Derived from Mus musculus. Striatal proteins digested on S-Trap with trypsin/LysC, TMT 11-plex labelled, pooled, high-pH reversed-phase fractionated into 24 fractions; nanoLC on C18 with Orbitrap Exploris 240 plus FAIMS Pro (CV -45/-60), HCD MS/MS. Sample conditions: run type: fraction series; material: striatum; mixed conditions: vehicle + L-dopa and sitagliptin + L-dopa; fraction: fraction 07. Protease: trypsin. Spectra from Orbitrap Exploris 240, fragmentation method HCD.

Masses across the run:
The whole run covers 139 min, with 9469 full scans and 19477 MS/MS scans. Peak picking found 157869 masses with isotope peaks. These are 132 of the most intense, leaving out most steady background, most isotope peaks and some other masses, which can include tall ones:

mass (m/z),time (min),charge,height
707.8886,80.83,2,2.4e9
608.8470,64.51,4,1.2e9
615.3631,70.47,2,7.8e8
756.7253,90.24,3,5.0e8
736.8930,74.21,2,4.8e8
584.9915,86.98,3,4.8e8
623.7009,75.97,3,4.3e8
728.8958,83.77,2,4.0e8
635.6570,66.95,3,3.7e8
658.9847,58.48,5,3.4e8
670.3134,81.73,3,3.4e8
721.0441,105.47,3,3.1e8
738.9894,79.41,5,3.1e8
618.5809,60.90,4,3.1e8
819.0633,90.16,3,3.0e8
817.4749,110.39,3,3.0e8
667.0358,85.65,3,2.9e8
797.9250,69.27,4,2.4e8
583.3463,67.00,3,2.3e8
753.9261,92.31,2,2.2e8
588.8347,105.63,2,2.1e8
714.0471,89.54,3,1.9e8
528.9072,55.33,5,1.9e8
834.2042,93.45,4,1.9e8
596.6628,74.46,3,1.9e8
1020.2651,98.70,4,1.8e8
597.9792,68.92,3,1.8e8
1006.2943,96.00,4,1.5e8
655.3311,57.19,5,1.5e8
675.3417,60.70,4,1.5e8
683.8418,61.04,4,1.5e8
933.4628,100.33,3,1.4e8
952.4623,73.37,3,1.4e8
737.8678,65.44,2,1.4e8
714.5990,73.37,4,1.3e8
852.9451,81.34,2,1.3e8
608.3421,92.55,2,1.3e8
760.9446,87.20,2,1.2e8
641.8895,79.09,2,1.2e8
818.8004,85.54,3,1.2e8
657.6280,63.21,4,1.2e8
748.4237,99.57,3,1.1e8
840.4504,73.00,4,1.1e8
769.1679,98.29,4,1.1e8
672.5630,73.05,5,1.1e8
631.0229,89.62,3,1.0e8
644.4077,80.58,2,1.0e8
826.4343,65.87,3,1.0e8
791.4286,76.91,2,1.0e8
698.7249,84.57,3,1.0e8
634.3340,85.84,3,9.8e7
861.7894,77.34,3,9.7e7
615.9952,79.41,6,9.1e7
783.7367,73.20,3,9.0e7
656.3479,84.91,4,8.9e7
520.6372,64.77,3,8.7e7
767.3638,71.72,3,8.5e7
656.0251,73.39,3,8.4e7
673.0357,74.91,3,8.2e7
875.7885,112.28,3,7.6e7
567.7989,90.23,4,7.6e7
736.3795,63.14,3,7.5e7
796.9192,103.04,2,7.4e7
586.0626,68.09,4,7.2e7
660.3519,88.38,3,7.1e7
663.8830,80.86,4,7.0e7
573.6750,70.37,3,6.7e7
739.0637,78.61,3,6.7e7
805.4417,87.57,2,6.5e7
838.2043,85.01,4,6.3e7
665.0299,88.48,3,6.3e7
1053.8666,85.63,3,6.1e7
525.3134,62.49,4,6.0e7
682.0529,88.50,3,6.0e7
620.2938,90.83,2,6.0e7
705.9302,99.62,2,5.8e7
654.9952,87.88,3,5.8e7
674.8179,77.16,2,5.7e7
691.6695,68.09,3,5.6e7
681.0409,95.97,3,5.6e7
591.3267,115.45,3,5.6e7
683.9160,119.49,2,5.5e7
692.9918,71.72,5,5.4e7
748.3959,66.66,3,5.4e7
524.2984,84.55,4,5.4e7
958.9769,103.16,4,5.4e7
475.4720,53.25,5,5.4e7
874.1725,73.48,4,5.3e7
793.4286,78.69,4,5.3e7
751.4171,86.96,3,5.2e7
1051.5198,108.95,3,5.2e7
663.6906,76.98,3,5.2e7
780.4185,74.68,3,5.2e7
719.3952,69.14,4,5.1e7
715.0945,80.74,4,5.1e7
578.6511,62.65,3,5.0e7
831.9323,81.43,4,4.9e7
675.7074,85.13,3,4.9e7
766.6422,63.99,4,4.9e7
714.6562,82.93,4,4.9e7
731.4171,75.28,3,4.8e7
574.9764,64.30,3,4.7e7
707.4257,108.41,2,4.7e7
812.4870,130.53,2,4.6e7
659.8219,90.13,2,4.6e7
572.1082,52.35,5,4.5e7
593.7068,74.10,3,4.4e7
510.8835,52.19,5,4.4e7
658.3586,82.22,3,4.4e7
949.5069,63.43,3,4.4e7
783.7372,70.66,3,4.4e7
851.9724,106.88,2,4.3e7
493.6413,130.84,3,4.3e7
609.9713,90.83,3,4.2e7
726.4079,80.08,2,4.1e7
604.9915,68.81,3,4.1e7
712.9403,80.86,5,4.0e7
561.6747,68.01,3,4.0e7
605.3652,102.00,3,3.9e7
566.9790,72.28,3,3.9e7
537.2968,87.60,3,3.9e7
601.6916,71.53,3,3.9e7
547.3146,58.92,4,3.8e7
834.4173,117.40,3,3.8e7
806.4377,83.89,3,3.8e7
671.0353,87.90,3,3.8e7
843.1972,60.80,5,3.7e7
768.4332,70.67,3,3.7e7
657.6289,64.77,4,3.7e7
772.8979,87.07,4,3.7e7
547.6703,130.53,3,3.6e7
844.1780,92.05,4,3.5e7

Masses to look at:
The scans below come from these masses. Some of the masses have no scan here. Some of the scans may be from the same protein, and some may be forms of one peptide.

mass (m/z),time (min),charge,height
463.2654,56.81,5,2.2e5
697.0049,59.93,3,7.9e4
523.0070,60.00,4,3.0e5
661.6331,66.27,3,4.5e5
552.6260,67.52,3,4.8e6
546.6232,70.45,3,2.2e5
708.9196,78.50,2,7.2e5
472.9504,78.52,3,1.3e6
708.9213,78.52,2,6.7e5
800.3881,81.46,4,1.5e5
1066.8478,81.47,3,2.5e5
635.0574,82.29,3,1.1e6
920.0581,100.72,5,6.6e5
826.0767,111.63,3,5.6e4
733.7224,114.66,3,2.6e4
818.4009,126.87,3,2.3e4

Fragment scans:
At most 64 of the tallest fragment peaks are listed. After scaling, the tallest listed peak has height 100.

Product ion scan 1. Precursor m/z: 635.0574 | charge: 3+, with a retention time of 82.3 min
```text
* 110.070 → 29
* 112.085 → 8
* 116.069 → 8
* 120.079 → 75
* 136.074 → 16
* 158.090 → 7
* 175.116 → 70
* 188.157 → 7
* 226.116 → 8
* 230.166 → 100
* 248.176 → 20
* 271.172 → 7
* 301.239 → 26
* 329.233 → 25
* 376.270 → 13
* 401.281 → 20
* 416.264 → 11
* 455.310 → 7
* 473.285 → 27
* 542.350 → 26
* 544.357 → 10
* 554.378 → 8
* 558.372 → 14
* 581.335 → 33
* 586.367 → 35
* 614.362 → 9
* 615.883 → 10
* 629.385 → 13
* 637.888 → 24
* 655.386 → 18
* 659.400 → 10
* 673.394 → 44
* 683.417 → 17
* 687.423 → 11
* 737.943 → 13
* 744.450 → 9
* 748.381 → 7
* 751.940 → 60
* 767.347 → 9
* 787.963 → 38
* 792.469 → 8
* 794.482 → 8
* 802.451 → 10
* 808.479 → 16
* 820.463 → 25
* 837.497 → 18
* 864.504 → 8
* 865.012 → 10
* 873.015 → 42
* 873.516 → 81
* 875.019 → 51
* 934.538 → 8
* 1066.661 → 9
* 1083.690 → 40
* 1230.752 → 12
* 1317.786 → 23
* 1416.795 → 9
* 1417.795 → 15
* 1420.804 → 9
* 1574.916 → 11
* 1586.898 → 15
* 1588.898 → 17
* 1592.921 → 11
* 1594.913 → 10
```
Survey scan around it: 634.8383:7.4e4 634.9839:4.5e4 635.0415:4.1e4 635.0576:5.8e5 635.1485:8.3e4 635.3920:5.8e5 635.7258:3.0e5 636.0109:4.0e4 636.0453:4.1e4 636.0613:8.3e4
Top hit: [TMT6plex]-VSGISFPK[TMT6plex]VELLR (confidence 0.99)
Protein: Threonine--tRNA ligase, mitochondrial (Tars2, Q3UQ84)
Assigned peaks:
y1+ 175.116
y3+ 401.281
y7+ 1083.690
y7++ 542.350
y8+ 1230.752
y8++ 615.883
y9+ 1317.786
y9++ 659.400
y11++ 744.450
y12+ 1574.916
y12++ 787.963
b1+ 329.233
b2+ 416.264
b3+ 473.285
b4+ 586.367
b5+ 673.394
b6+ 820.463
b8++ 637.888
b9++ 687.423
b10++ 751.940
b11++ 808.479
y1-NH3+ 158.090
y2-NH3+ 271.172
y7-NH3+ 1066.661
b5-H2O+ 655.386
b6-H2O+ 802.451
a1+ 301.239
a4+ 558.372
a6+ 792.469
parent-NH3+++ 629.385
internal PK[TMT6plex] 455.310
internal PK[TMT6plex]V 554.378
internal PK[TMT6plex]VE 683.417
R-NH3 immonium 112.085
F immonium 120.079
intact tag 230.166

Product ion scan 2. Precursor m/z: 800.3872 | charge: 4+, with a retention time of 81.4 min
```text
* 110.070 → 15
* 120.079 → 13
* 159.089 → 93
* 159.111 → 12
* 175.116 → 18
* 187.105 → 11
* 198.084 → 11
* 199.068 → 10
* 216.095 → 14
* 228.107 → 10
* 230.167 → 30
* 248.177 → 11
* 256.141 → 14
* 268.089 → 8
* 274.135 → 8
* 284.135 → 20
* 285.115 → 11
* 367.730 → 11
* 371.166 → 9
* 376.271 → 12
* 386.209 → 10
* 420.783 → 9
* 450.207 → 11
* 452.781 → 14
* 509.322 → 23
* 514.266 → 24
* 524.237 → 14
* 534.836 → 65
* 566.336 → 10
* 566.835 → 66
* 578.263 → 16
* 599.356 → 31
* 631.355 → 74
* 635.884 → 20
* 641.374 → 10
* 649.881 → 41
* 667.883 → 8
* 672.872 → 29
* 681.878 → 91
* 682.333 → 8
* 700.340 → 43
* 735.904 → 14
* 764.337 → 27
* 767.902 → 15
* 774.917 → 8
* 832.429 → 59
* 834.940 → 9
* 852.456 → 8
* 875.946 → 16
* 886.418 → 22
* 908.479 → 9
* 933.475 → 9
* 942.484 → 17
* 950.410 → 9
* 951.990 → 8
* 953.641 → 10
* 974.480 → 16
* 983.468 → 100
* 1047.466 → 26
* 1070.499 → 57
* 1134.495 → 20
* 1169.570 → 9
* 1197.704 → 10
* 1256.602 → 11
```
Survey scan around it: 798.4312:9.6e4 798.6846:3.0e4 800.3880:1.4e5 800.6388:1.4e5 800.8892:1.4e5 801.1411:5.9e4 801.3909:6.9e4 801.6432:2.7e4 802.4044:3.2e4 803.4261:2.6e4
Top hit: [TMT6plex]-M[Oxidation]K[TMT6plex]VAIDETWDSQSVSPWWQQM[Oxidation]R (confidence 0.99)
Protein: Rab3 GTPase-activating protein non-catalytic subunit (Rab3gap2, Q8BMG7)
Assigned peaks:
y1+ 175.116
y3+ 450.207
y4+ 578.263
y5+ 764.337
y6+ 950.410
y7+ 1047.466
y7++ 524.237
y8+ 1134.495
b2++ 367.730
b4++ 452.781
b5++ 509.322
b6++ 566.835
b7++ 631.355
b8++ 681.878
b9++ 774.917
b10++ 832.429
b11++ 875.946
y3-CH4SO+ 386.209
y4-CH4SO+ 514.266
y5-CH4SO+ 700.340
y6-CH4SO+ 886.418
y7-CH4SO+ 983.468
y8-CH4SO+ 1070.499
y9-CH4SO+ 1169.570
y10-CH4SO+ 1256.602
b5-CH4SO+ 953.641
b7-CH4SO+ 1197.704
b8-H2O++ 672.872
b13-H2O++ 974.480
internal SV-CO 159.111
internal SV 187.105
internal SQ-H2O 198.084
internal SQ 216.095
internal PW-CO 256.141
internal SVS 274.135
internal PW 284.135
internal SPW 371.166
W immonium 159.089
intact tag 230.167

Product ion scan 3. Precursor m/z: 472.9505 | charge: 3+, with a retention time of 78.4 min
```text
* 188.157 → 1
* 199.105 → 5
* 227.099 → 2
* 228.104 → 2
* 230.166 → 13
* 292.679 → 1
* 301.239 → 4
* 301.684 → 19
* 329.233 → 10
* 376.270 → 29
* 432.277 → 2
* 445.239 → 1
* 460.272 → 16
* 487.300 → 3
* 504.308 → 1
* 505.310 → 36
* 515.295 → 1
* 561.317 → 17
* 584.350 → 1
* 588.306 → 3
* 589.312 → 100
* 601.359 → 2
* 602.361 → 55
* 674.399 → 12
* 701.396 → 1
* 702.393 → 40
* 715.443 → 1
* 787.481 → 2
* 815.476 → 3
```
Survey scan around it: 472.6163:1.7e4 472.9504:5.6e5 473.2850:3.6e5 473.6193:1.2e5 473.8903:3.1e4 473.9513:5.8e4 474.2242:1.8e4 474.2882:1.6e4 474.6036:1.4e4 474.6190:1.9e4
Top hit: [TMT6plex]-VMELLPEK[TMT6plex] (confidence 0.99)
Protein: Rab3 GTPase-activating protein non-catalytic subunit (Rab3gap2, Q8BMG7)
Assigned peaks:
y1+ 376.270
y2+ 505.310
y3+ 602.361
y3++ 301.684
y4+ 715.443
b1+ 329.233
b2+ 460.272
b3+ 589.312
b4+ 702.393
b5+ 815.476
y2-H2O+ 487.300
y3-H2O+ 584.350
y3-H2O++ 292.679
a1+ 301.239
a2+ 432.277
a3+ 561.317
a4+ 674.399
a5+ 787.481
internal PE-CO 199.105
internal PE 227.099
intact tag 230.166

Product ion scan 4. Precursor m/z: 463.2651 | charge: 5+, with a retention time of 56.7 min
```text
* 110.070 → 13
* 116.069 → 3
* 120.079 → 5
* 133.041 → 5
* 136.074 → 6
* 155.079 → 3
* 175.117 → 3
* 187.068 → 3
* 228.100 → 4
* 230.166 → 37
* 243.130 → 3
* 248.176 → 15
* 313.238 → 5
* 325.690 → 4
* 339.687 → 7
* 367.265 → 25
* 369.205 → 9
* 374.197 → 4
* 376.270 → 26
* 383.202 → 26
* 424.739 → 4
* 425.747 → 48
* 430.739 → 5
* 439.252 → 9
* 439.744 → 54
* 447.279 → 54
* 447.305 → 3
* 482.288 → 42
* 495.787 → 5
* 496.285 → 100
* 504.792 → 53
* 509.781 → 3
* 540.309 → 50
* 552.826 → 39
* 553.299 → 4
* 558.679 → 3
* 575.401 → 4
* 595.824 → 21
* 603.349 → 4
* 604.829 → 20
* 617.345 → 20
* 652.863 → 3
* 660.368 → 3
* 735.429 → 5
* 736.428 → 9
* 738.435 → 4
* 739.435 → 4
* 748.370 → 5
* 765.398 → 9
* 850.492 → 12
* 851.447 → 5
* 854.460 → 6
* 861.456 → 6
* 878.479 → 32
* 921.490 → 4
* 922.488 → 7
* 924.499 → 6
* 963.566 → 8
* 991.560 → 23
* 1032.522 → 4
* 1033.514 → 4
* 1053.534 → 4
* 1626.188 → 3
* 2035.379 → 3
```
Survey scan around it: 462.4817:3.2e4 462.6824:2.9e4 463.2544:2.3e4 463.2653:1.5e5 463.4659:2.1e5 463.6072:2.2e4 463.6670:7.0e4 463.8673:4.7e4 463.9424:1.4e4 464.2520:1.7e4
Top hit: [TMT6plex]-RYESLLLEADC[Carbamidomethyl]K[TMT6plex]K[TMT6plex] (confidence 0.99)
Protein: Fucose mutarotase (Fuom, Q8R2K1)
Assigned peaks:
y1+ 376.270
y2++ 367.265
y3++ 447.279
y4++ 504.792
y5++ 540.309
y6++ 604.829
b3++ 339.687
b4+ 765.398
b4++ 383.202
b5+ 878.479
b5++ 439.744
b6+ 991.560
b6++ 496.285
b7++ 552.826
b8++ 617.345
b9++ 652.863
y4-H2O++ 495.787
y6-H2O++ 595.824
b4-NH3+ 748.370
b4-H2O++ 374.197
b5-NH3+ 861.456
b5-H2O++ 430.739
a6+ 963.566
internal AD 187.068
internal LE 243.130
C(cam) immonium 133.041
Y immonium 136.074
intact tag 230.166

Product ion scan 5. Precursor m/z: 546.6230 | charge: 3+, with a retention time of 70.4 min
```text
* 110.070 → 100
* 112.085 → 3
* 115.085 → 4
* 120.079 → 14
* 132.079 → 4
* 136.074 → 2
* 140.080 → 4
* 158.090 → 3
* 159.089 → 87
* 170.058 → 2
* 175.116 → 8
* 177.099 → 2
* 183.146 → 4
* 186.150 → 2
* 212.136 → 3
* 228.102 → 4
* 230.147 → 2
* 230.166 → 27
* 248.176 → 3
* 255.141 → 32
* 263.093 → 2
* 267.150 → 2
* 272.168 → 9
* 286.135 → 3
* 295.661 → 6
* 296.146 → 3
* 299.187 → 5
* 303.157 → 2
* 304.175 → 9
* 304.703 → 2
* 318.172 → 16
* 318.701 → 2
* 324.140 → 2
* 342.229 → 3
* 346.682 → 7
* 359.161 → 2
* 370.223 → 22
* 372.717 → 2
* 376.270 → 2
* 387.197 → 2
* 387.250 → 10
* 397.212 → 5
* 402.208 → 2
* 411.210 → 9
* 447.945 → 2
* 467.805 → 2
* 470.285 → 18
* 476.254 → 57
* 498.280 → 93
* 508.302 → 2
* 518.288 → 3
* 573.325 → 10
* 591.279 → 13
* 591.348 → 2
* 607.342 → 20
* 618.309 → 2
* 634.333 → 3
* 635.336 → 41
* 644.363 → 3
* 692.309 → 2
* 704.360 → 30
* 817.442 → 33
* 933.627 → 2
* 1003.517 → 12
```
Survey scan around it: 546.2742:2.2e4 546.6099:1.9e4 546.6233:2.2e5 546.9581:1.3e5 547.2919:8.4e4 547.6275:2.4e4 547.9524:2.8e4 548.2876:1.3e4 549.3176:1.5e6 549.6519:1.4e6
Top hit: [TMT6plex]-S[Dehydrated]AQHWLLDGFPR (confidence 0.90)
Protein: Adenylate kinase 4, mitochondrial (Ak4, Q9WUR9)
Assigned peaks:
y1+ 175.116
y2+ 272.168
y4+ 476.254
y5+ 591.279
y5++ 296.146
y6+ 704.360
y7+ 817.442
y8+ 1003.517
b1+ 299.187
b2+ 370.223
b3+ 498.280
b4+ 635.336
b4++ 318.172
b5++ 411.210
y1-NH3+ 158.090
y2-NH3+ 255.141
y3-NH3+ 402.208
b4-NH3+ 618.309
a2+ 342.229
a3+ 470.285
a4+ 607.342
internal LDG 286.135
internal HW 324.140
H immonium 110.070
R-NH3 immonium 112.085
F immonium 120.079
W immonium 159.089
intact tag 230.166

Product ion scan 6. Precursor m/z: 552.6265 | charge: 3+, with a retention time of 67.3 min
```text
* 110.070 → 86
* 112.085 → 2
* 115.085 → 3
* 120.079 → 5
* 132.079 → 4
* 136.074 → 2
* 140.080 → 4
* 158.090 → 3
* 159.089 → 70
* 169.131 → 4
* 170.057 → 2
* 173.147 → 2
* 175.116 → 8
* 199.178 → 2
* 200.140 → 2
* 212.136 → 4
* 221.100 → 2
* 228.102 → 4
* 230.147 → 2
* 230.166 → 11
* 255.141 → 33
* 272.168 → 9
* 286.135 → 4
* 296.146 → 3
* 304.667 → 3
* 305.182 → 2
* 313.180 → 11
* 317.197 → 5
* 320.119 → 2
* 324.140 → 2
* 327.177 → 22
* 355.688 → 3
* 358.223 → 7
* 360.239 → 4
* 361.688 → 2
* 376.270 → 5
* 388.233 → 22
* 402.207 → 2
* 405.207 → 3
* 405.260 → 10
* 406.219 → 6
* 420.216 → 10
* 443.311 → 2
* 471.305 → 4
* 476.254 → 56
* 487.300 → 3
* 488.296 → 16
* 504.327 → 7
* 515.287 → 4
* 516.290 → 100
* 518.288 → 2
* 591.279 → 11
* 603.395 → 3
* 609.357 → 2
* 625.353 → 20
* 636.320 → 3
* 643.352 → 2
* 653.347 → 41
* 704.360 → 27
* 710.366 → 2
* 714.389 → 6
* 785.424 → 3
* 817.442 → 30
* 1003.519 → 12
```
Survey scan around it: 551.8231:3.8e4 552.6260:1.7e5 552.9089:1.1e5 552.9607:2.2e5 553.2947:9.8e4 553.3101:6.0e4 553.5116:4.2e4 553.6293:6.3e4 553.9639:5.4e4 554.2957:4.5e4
Compared with scan 5, this peptide measures about 18.01 Da heavier. Recurring here: scan 5's y1+, y2+, y4+, y5+, y5++, y6+, y7+ and y8+. Shifted by that mass, divided by the ion's charge: that scan's b1+ to 317.197, b2+ to 388.233, b3+ to 516.290, b4+ to 653.347, b4++ to 327.177.
Top hit: [TMT6plex]-SAQHWLLDGFPR (confidence 0.99)
Protein: Adenylate kinase 4, mitochondrial (Ak4, Q9WUR9)
Assigned peaks:
y1+ 175.116
y2+ 272.168
y4+ 476.254
y5+ 591.279
y5++ 296.146
y6+ 704.360
y7+ 817.442
y8+ 1003.519
b1+ 317.197
b2+ 388.233
b3+ 516.290
b4+ 653.347
b4++ 327.177
b5++ 420.216
y1-NH3+ 158.090
y2-NH3+ 255.141
y3-NH3+ 402.207
b4-NH3+ 636.320
a2+ 360.239
a3+ 488.296
a4+ 625.353
internal LDG 286.135
internal DGF 320.119
internal HW 324.140
H immonium 110.070
R-NH3 immonium 112.085
F immonium 120.079
W immonium 159.089
intact tag 230.166

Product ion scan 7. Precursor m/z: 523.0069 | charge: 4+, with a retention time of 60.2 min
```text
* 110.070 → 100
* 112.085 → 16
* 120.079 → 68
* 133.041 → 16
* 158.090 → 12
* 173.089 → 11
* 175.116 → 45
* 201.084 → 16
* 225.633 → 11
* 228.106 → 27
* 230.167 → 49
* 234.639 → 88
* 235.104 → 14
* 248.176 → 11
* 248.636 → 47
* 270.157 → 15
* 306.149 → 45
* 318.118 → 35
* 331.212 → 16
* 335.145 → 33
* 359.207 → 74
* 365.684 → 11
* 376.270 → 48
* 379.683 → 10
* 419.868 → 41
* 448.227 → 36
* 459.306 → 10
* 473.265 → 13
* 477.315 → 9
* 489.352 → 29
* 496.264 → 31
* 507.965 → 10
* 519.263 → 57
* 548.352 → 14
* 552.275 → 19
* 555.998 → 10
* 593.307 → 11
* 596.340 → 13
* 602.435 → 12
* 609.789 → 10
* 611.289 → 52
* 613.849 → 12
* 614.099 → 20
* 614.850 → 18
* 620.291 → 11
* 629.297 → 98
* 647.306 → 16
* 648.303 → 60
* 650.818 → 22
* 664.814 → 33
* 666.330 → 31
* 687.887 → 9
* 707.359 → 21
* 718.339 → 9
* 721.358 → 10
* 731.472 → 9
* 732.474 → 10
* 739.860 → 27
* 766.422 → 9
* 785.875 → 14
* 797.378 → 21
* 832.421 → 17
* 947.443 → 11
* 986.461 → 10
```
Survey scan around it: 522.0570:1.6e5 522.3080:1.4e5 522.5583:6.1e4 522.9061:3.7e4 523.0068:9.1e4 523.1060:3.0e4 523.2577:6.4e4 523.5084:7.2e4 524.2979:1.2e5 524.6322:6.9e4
Top hit: [TMT6plex]-EHDFLDRDAIEALC[Carbamidomethyl]R (confidence 0.99)
Protein: Rho GTPase-activating protein 7 (Dlc1, Q9R0Z9)
Assigned peaks:
y1+ 175.116
y2+ 335.145
y3+ 448.227
y4+ 519.263
y5+ 648.303
y7+ 832.421
y8+ 947.443
y9++ 552.275
y10++ 609.789
y11++ 666.330
y12++ 739.860
y13++ 797.378
b1+ 359.207
b2+ 496.264
b2++ 248.636
b3+ 611.289
b3++ 306.149
b4++ 379.683
b6+ 986.461
b8++ 629.297
b8+++ 419.868
b9++ 664.814
b10++ 721.358
b11++ 785.875
y1-NH3+ 158.090
y2-NH3+ 318.118
b8-H2O++ 620.291
a1+ 331.212
internal EA-CO 173.089
internal EA 201.084
H immonium 110.070
R-NH3 immonium 112.085
F immonium 120.079
C(cam) immonium 133.041
intact tag 230.167

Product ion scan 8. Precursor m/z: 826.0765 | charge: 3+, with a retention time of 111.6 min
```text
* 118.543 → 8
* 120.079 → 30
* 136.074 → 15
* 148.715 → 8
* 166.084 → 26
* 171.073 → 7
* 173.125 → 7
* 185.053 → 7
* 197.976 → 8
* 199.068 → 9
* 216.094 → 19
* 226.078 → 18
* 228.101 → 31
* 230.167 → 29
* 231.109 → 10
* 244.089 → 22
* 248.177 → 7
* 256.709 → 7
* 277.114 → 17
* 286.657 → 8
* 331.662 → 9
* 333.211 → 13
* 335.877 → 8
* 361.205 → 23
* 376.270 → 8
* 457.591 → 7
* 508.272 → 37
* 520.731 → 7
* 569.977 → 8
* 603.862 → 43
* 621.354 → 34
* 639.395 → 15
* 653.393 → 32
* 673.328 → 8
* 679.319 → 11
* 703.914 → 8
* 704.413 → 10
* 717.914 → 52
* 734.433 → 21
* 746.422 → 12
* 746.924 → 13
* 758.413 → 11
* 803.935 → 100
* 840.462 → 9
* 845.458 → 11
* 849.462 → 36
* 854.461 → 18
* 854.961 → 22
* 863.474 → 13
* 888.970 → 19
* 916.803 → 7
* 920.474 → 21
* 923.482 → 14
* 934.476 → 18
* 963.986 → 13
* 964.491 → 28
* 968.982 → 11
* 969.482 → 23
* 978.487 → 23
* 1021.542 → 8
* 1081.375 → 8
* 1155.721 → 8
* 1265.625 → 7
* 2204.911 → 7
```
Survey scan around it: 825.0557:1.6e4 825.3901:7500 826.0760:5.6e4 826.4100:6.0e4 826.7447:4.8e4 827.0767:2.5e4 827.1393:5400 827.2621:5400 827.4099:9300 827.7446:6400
Top hit: [TMT6plex]-MFILDK[TMT6plex]VEGDTC[Carbamidomethyl]SLNEF (confidence 0.99)
Protein: Sarcoplasmic/endoplasmic reticulum calcium ATPase 2 (Atp2a2, O55143)
Assigned peaks:
y1+ 166.084
b1+ 361.205
b2+ 508.272
b3+ 621.354
b4+ 734.433
b5+ 849.462
b6++ 603.862
b7++ 653.393
b8++ 717.914
b9++ 746.422
b10++ 803.935
b11++ 854.461
b12++ 934.476
y2-H2O+ 277.114
b11-H2O++ 845.458
b13-H2O++ 968.982
b13-NH3++ 969.482
a1+ 333.211
internal NE-CO 216.094
internal NE-H2O 226.078
internal NE 244.089
F immonium 120.079
intact tag 230.167
b9++ M+1 746.924
b11++ M+1 854.961

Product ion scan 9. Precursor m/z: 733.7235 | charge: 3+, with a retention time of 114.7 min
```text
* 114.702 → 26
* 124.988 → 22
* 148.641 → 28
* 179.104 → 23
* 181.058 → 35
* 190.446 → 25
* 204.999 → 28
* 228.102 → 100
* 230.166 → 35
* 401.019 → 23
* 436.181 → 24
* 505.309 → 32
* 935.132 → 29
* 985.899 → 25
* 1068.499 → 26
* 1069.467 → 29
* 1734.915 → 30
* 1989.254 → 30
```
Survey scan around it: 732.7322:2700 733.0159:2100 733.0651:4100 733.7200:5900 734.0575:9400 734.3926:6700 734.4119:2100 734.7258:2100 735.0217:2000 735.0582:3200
Top hit: no reliable match

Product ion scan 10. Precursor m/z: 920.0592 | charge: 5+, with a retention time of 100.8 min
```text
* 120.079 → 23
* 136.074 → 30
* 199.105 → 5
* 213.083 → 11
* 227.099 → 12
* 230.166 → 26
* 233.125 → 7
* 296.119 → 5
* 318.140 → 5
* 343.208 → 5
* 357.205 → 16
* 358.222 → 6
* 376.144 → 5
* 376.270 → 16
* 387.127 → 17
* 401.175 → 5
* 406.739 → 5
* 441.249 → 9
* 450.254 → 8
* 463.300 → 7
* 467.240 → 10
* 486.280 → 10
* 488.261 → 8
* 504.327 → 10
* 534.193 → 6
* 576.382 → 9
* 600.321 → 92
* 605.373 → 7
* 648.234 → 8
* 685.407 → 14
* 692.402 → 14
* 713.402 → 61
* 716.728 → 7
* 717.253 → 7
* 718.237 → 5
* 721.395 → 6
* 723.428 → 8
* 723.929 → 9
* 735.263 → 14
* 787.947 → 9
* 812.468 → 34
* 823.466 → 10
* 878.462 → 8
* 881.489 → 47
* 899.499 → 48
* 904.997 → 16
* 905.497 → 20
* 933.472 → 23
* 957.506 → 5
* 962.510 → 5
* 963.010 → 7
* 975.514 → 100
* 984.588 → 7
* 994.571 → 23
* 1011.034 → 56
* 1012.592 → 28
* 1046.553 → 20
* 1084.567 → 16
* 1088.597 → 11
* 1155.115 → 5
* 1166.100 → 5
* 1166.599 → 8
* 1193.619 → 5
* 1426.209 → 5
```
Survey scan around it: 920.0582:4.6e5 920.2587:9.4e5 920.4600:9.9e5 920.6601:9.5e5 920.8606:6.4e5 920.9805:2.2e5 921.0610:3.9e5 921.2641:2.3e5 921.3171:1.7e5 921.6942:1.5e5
Top hit: [TMT6plex]-QGANIVSLPEC[Carbamidomethyl]FNSPYGTTYFPDYAEK[TMT6plex]IPGESTQK[TMT6plex] (confidence 0.99)
Protein: Omega-amidase NIT2 (Nit2, Q9JHW2)
Assigned peaks:
y1+ 376.270
y2+ 504.327
y3+ 605.373
y4+ 692.402
y6+ 878.462
y7+ 975.514
y7++ 488.261
y8+ 1088.597
y9++ 723.428
y10++ 787.947
y11++ 823.466
y12++ 904.997
y13++ 962.510
y14++ 1011.034
y15++ 1084.567
y16++ 1166.100
b1+ 358.222
b3+ 486.280
b4+ 600.321
b5+ 713.402
b6+ 812.468
b7+ 899.499
y7-H2O+ 957.506
b7-H2O+ 881.489
b8-H2O+ 994.571
a5+ 685.407
internal PE-CO 199.105
internal PD 213.083
internal PE 227.099
internal PYG 318.140
internal PDY 376.144
internal PEC[Carbamidomethyl] 387.127
internal PEC[Carbamidomethyl]F 534.193
internal PEC[Carbamidomethyl]FN 648.234
internal YAEK[TMT6plex] 721.395
internal PEC[Carbamidomethyl]FNS 735.263
internal PDYAEK[TMT6plex] 933.472
F immonium 120.079
Y immonium 136.074
intact tag 230.166
y9++ M+1 723.929
y12++ M+1 905.497
y13++ M+1 963.010
y16++ M+1 1166.599

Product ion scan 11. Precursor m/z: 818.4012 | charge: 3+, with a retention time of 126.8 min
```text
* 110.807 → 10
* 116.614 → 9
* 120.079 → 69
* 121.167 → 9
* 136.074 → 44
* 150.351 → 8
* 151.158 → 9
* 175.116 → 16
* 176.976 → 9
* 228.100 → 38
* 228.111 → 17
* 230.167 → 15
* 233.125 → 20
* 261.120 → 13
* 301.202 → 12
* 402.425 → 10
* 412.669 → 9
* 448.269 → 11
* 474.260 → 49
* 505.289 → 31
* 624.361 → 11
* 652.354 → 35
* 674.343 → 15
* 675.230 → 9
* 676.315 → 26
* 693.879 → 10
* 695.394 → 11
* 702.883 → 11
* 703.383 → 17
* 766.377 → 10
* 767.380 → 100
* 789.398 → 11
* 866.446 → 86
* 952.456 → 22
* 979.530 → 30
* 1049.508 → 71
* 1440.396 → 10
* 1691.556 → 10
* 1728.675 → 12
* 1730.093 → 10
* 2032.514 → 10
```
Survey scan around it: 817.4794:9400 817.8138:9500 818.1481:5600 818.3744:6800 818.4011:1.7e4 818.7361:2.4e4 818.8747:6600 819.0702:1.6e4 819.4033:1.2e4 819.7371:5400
Top hit: [TMT6plex]-AFGFN[Deamidated]VLFYDPYLSDGIER (confidence 0.99)
Protein: C-terminal-binding protein 1 (Ctbp1, O88712)
Assigned peaks:
y1+ 175.116
y4+ 474.260
y6+ 676.315
y7+ 789.398
y8+ 952.456
y9+ 1049.508
b1+ 301.202
b2+ 448.269
b3+ 505.289
b4+ 652.354
b5+ 767.380
b6+ 866.446
b7+ 979.530
a4+ 624.361
internal PY-CO 233.125
internal PY 261.120
F immonium 120.079
Y immonium 136.074
intact tag 230.167

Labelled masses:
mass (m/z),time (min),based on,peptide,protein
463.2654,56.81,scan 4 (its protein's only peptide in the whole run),[TMT6plex]-RYESLLLEADC[Carbamidomethyl]K[TMT6plex]K[TMT6plex],Fuom (rests on one peptide)
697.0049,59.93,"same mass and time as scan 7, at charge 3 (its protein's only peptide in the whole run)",[TMT6plex]-EHDFLDRDAIEALC[Carbamidomethyl]R,Dlc1 (rests on one peptide)
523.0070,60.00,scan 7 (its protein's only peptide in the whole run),[TMT6plex]-EHDFLDRDAIEALC[Carbamidomethyl]R,Dlc1 (rests on one peptide)
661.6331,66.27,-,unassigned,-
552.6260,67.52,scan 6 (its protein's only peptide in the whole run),[TMT6plex]-SAQHWLLDGFPR,Ak4 (rests on one peptide)
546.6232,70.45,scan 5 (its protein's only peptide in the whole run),[TMT6plex]-S[Dehydrated]AQHWLLDGFPR,Ak4 (rests on one peptide)
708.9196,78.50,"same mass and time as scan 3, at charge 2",[TMT6plex]-VMELLPEK[TMT6plex],Rab3gap2
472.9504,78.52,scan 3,[TMT6plex]-VMELLPEK[TMT6plex],Rab3gap2
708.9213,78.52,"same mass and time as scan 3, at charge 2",[TMT6plex]-VMELLPEK[TMT6plex],Rab3gap2
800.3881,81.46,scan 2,[TMT6plex]-M[Oxidation]K[TMT6plex]VAIDETWDSQSVSPWWQQM[Oxidation]R,Rab3gap2
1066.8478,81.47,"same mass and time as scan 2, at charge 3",[TMT6plex]-M[Oxidation]K[TMT6plex]VAIDETWDSQSVSPWWQQM[Oxidation]R,Rab3gap2
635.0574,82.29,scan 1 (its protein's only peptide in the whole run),[TMT6plex]-VSGISFPK[TMT6plex]VELLR,Tars2 (rests on one peptide)
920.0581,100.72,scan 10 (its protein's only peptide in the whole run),[TMT6plex]-QGANIVSLPEC[Carbamidomethyl]FNSPYGTTYFPDYAEK[TMT6plex]IPGESTQK[TMT6plex],Nit2 (rests on one peptide)
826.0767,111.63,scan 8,[TMT6plex]-MFILDK[TMT6plex]VEGDTC[Carbamidomethyl]SLNEF,Atp2a2
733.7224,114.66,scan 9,unassigned,-
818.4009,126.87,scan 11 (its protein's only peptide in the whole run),[TMT6plex]-AFGFN[Deamidated]VLFYDPYLSDGIER,Ctbp1 (rests on one peptide)

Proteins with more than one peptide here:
- Scans 2 and 3: 2 peptides of Rab3 GTPase-activating protein non-catalytic subunit (Rab3gap2, Q8BMG7). These scans cover residues 802-823 and 1339-1346 of its 1366 residues.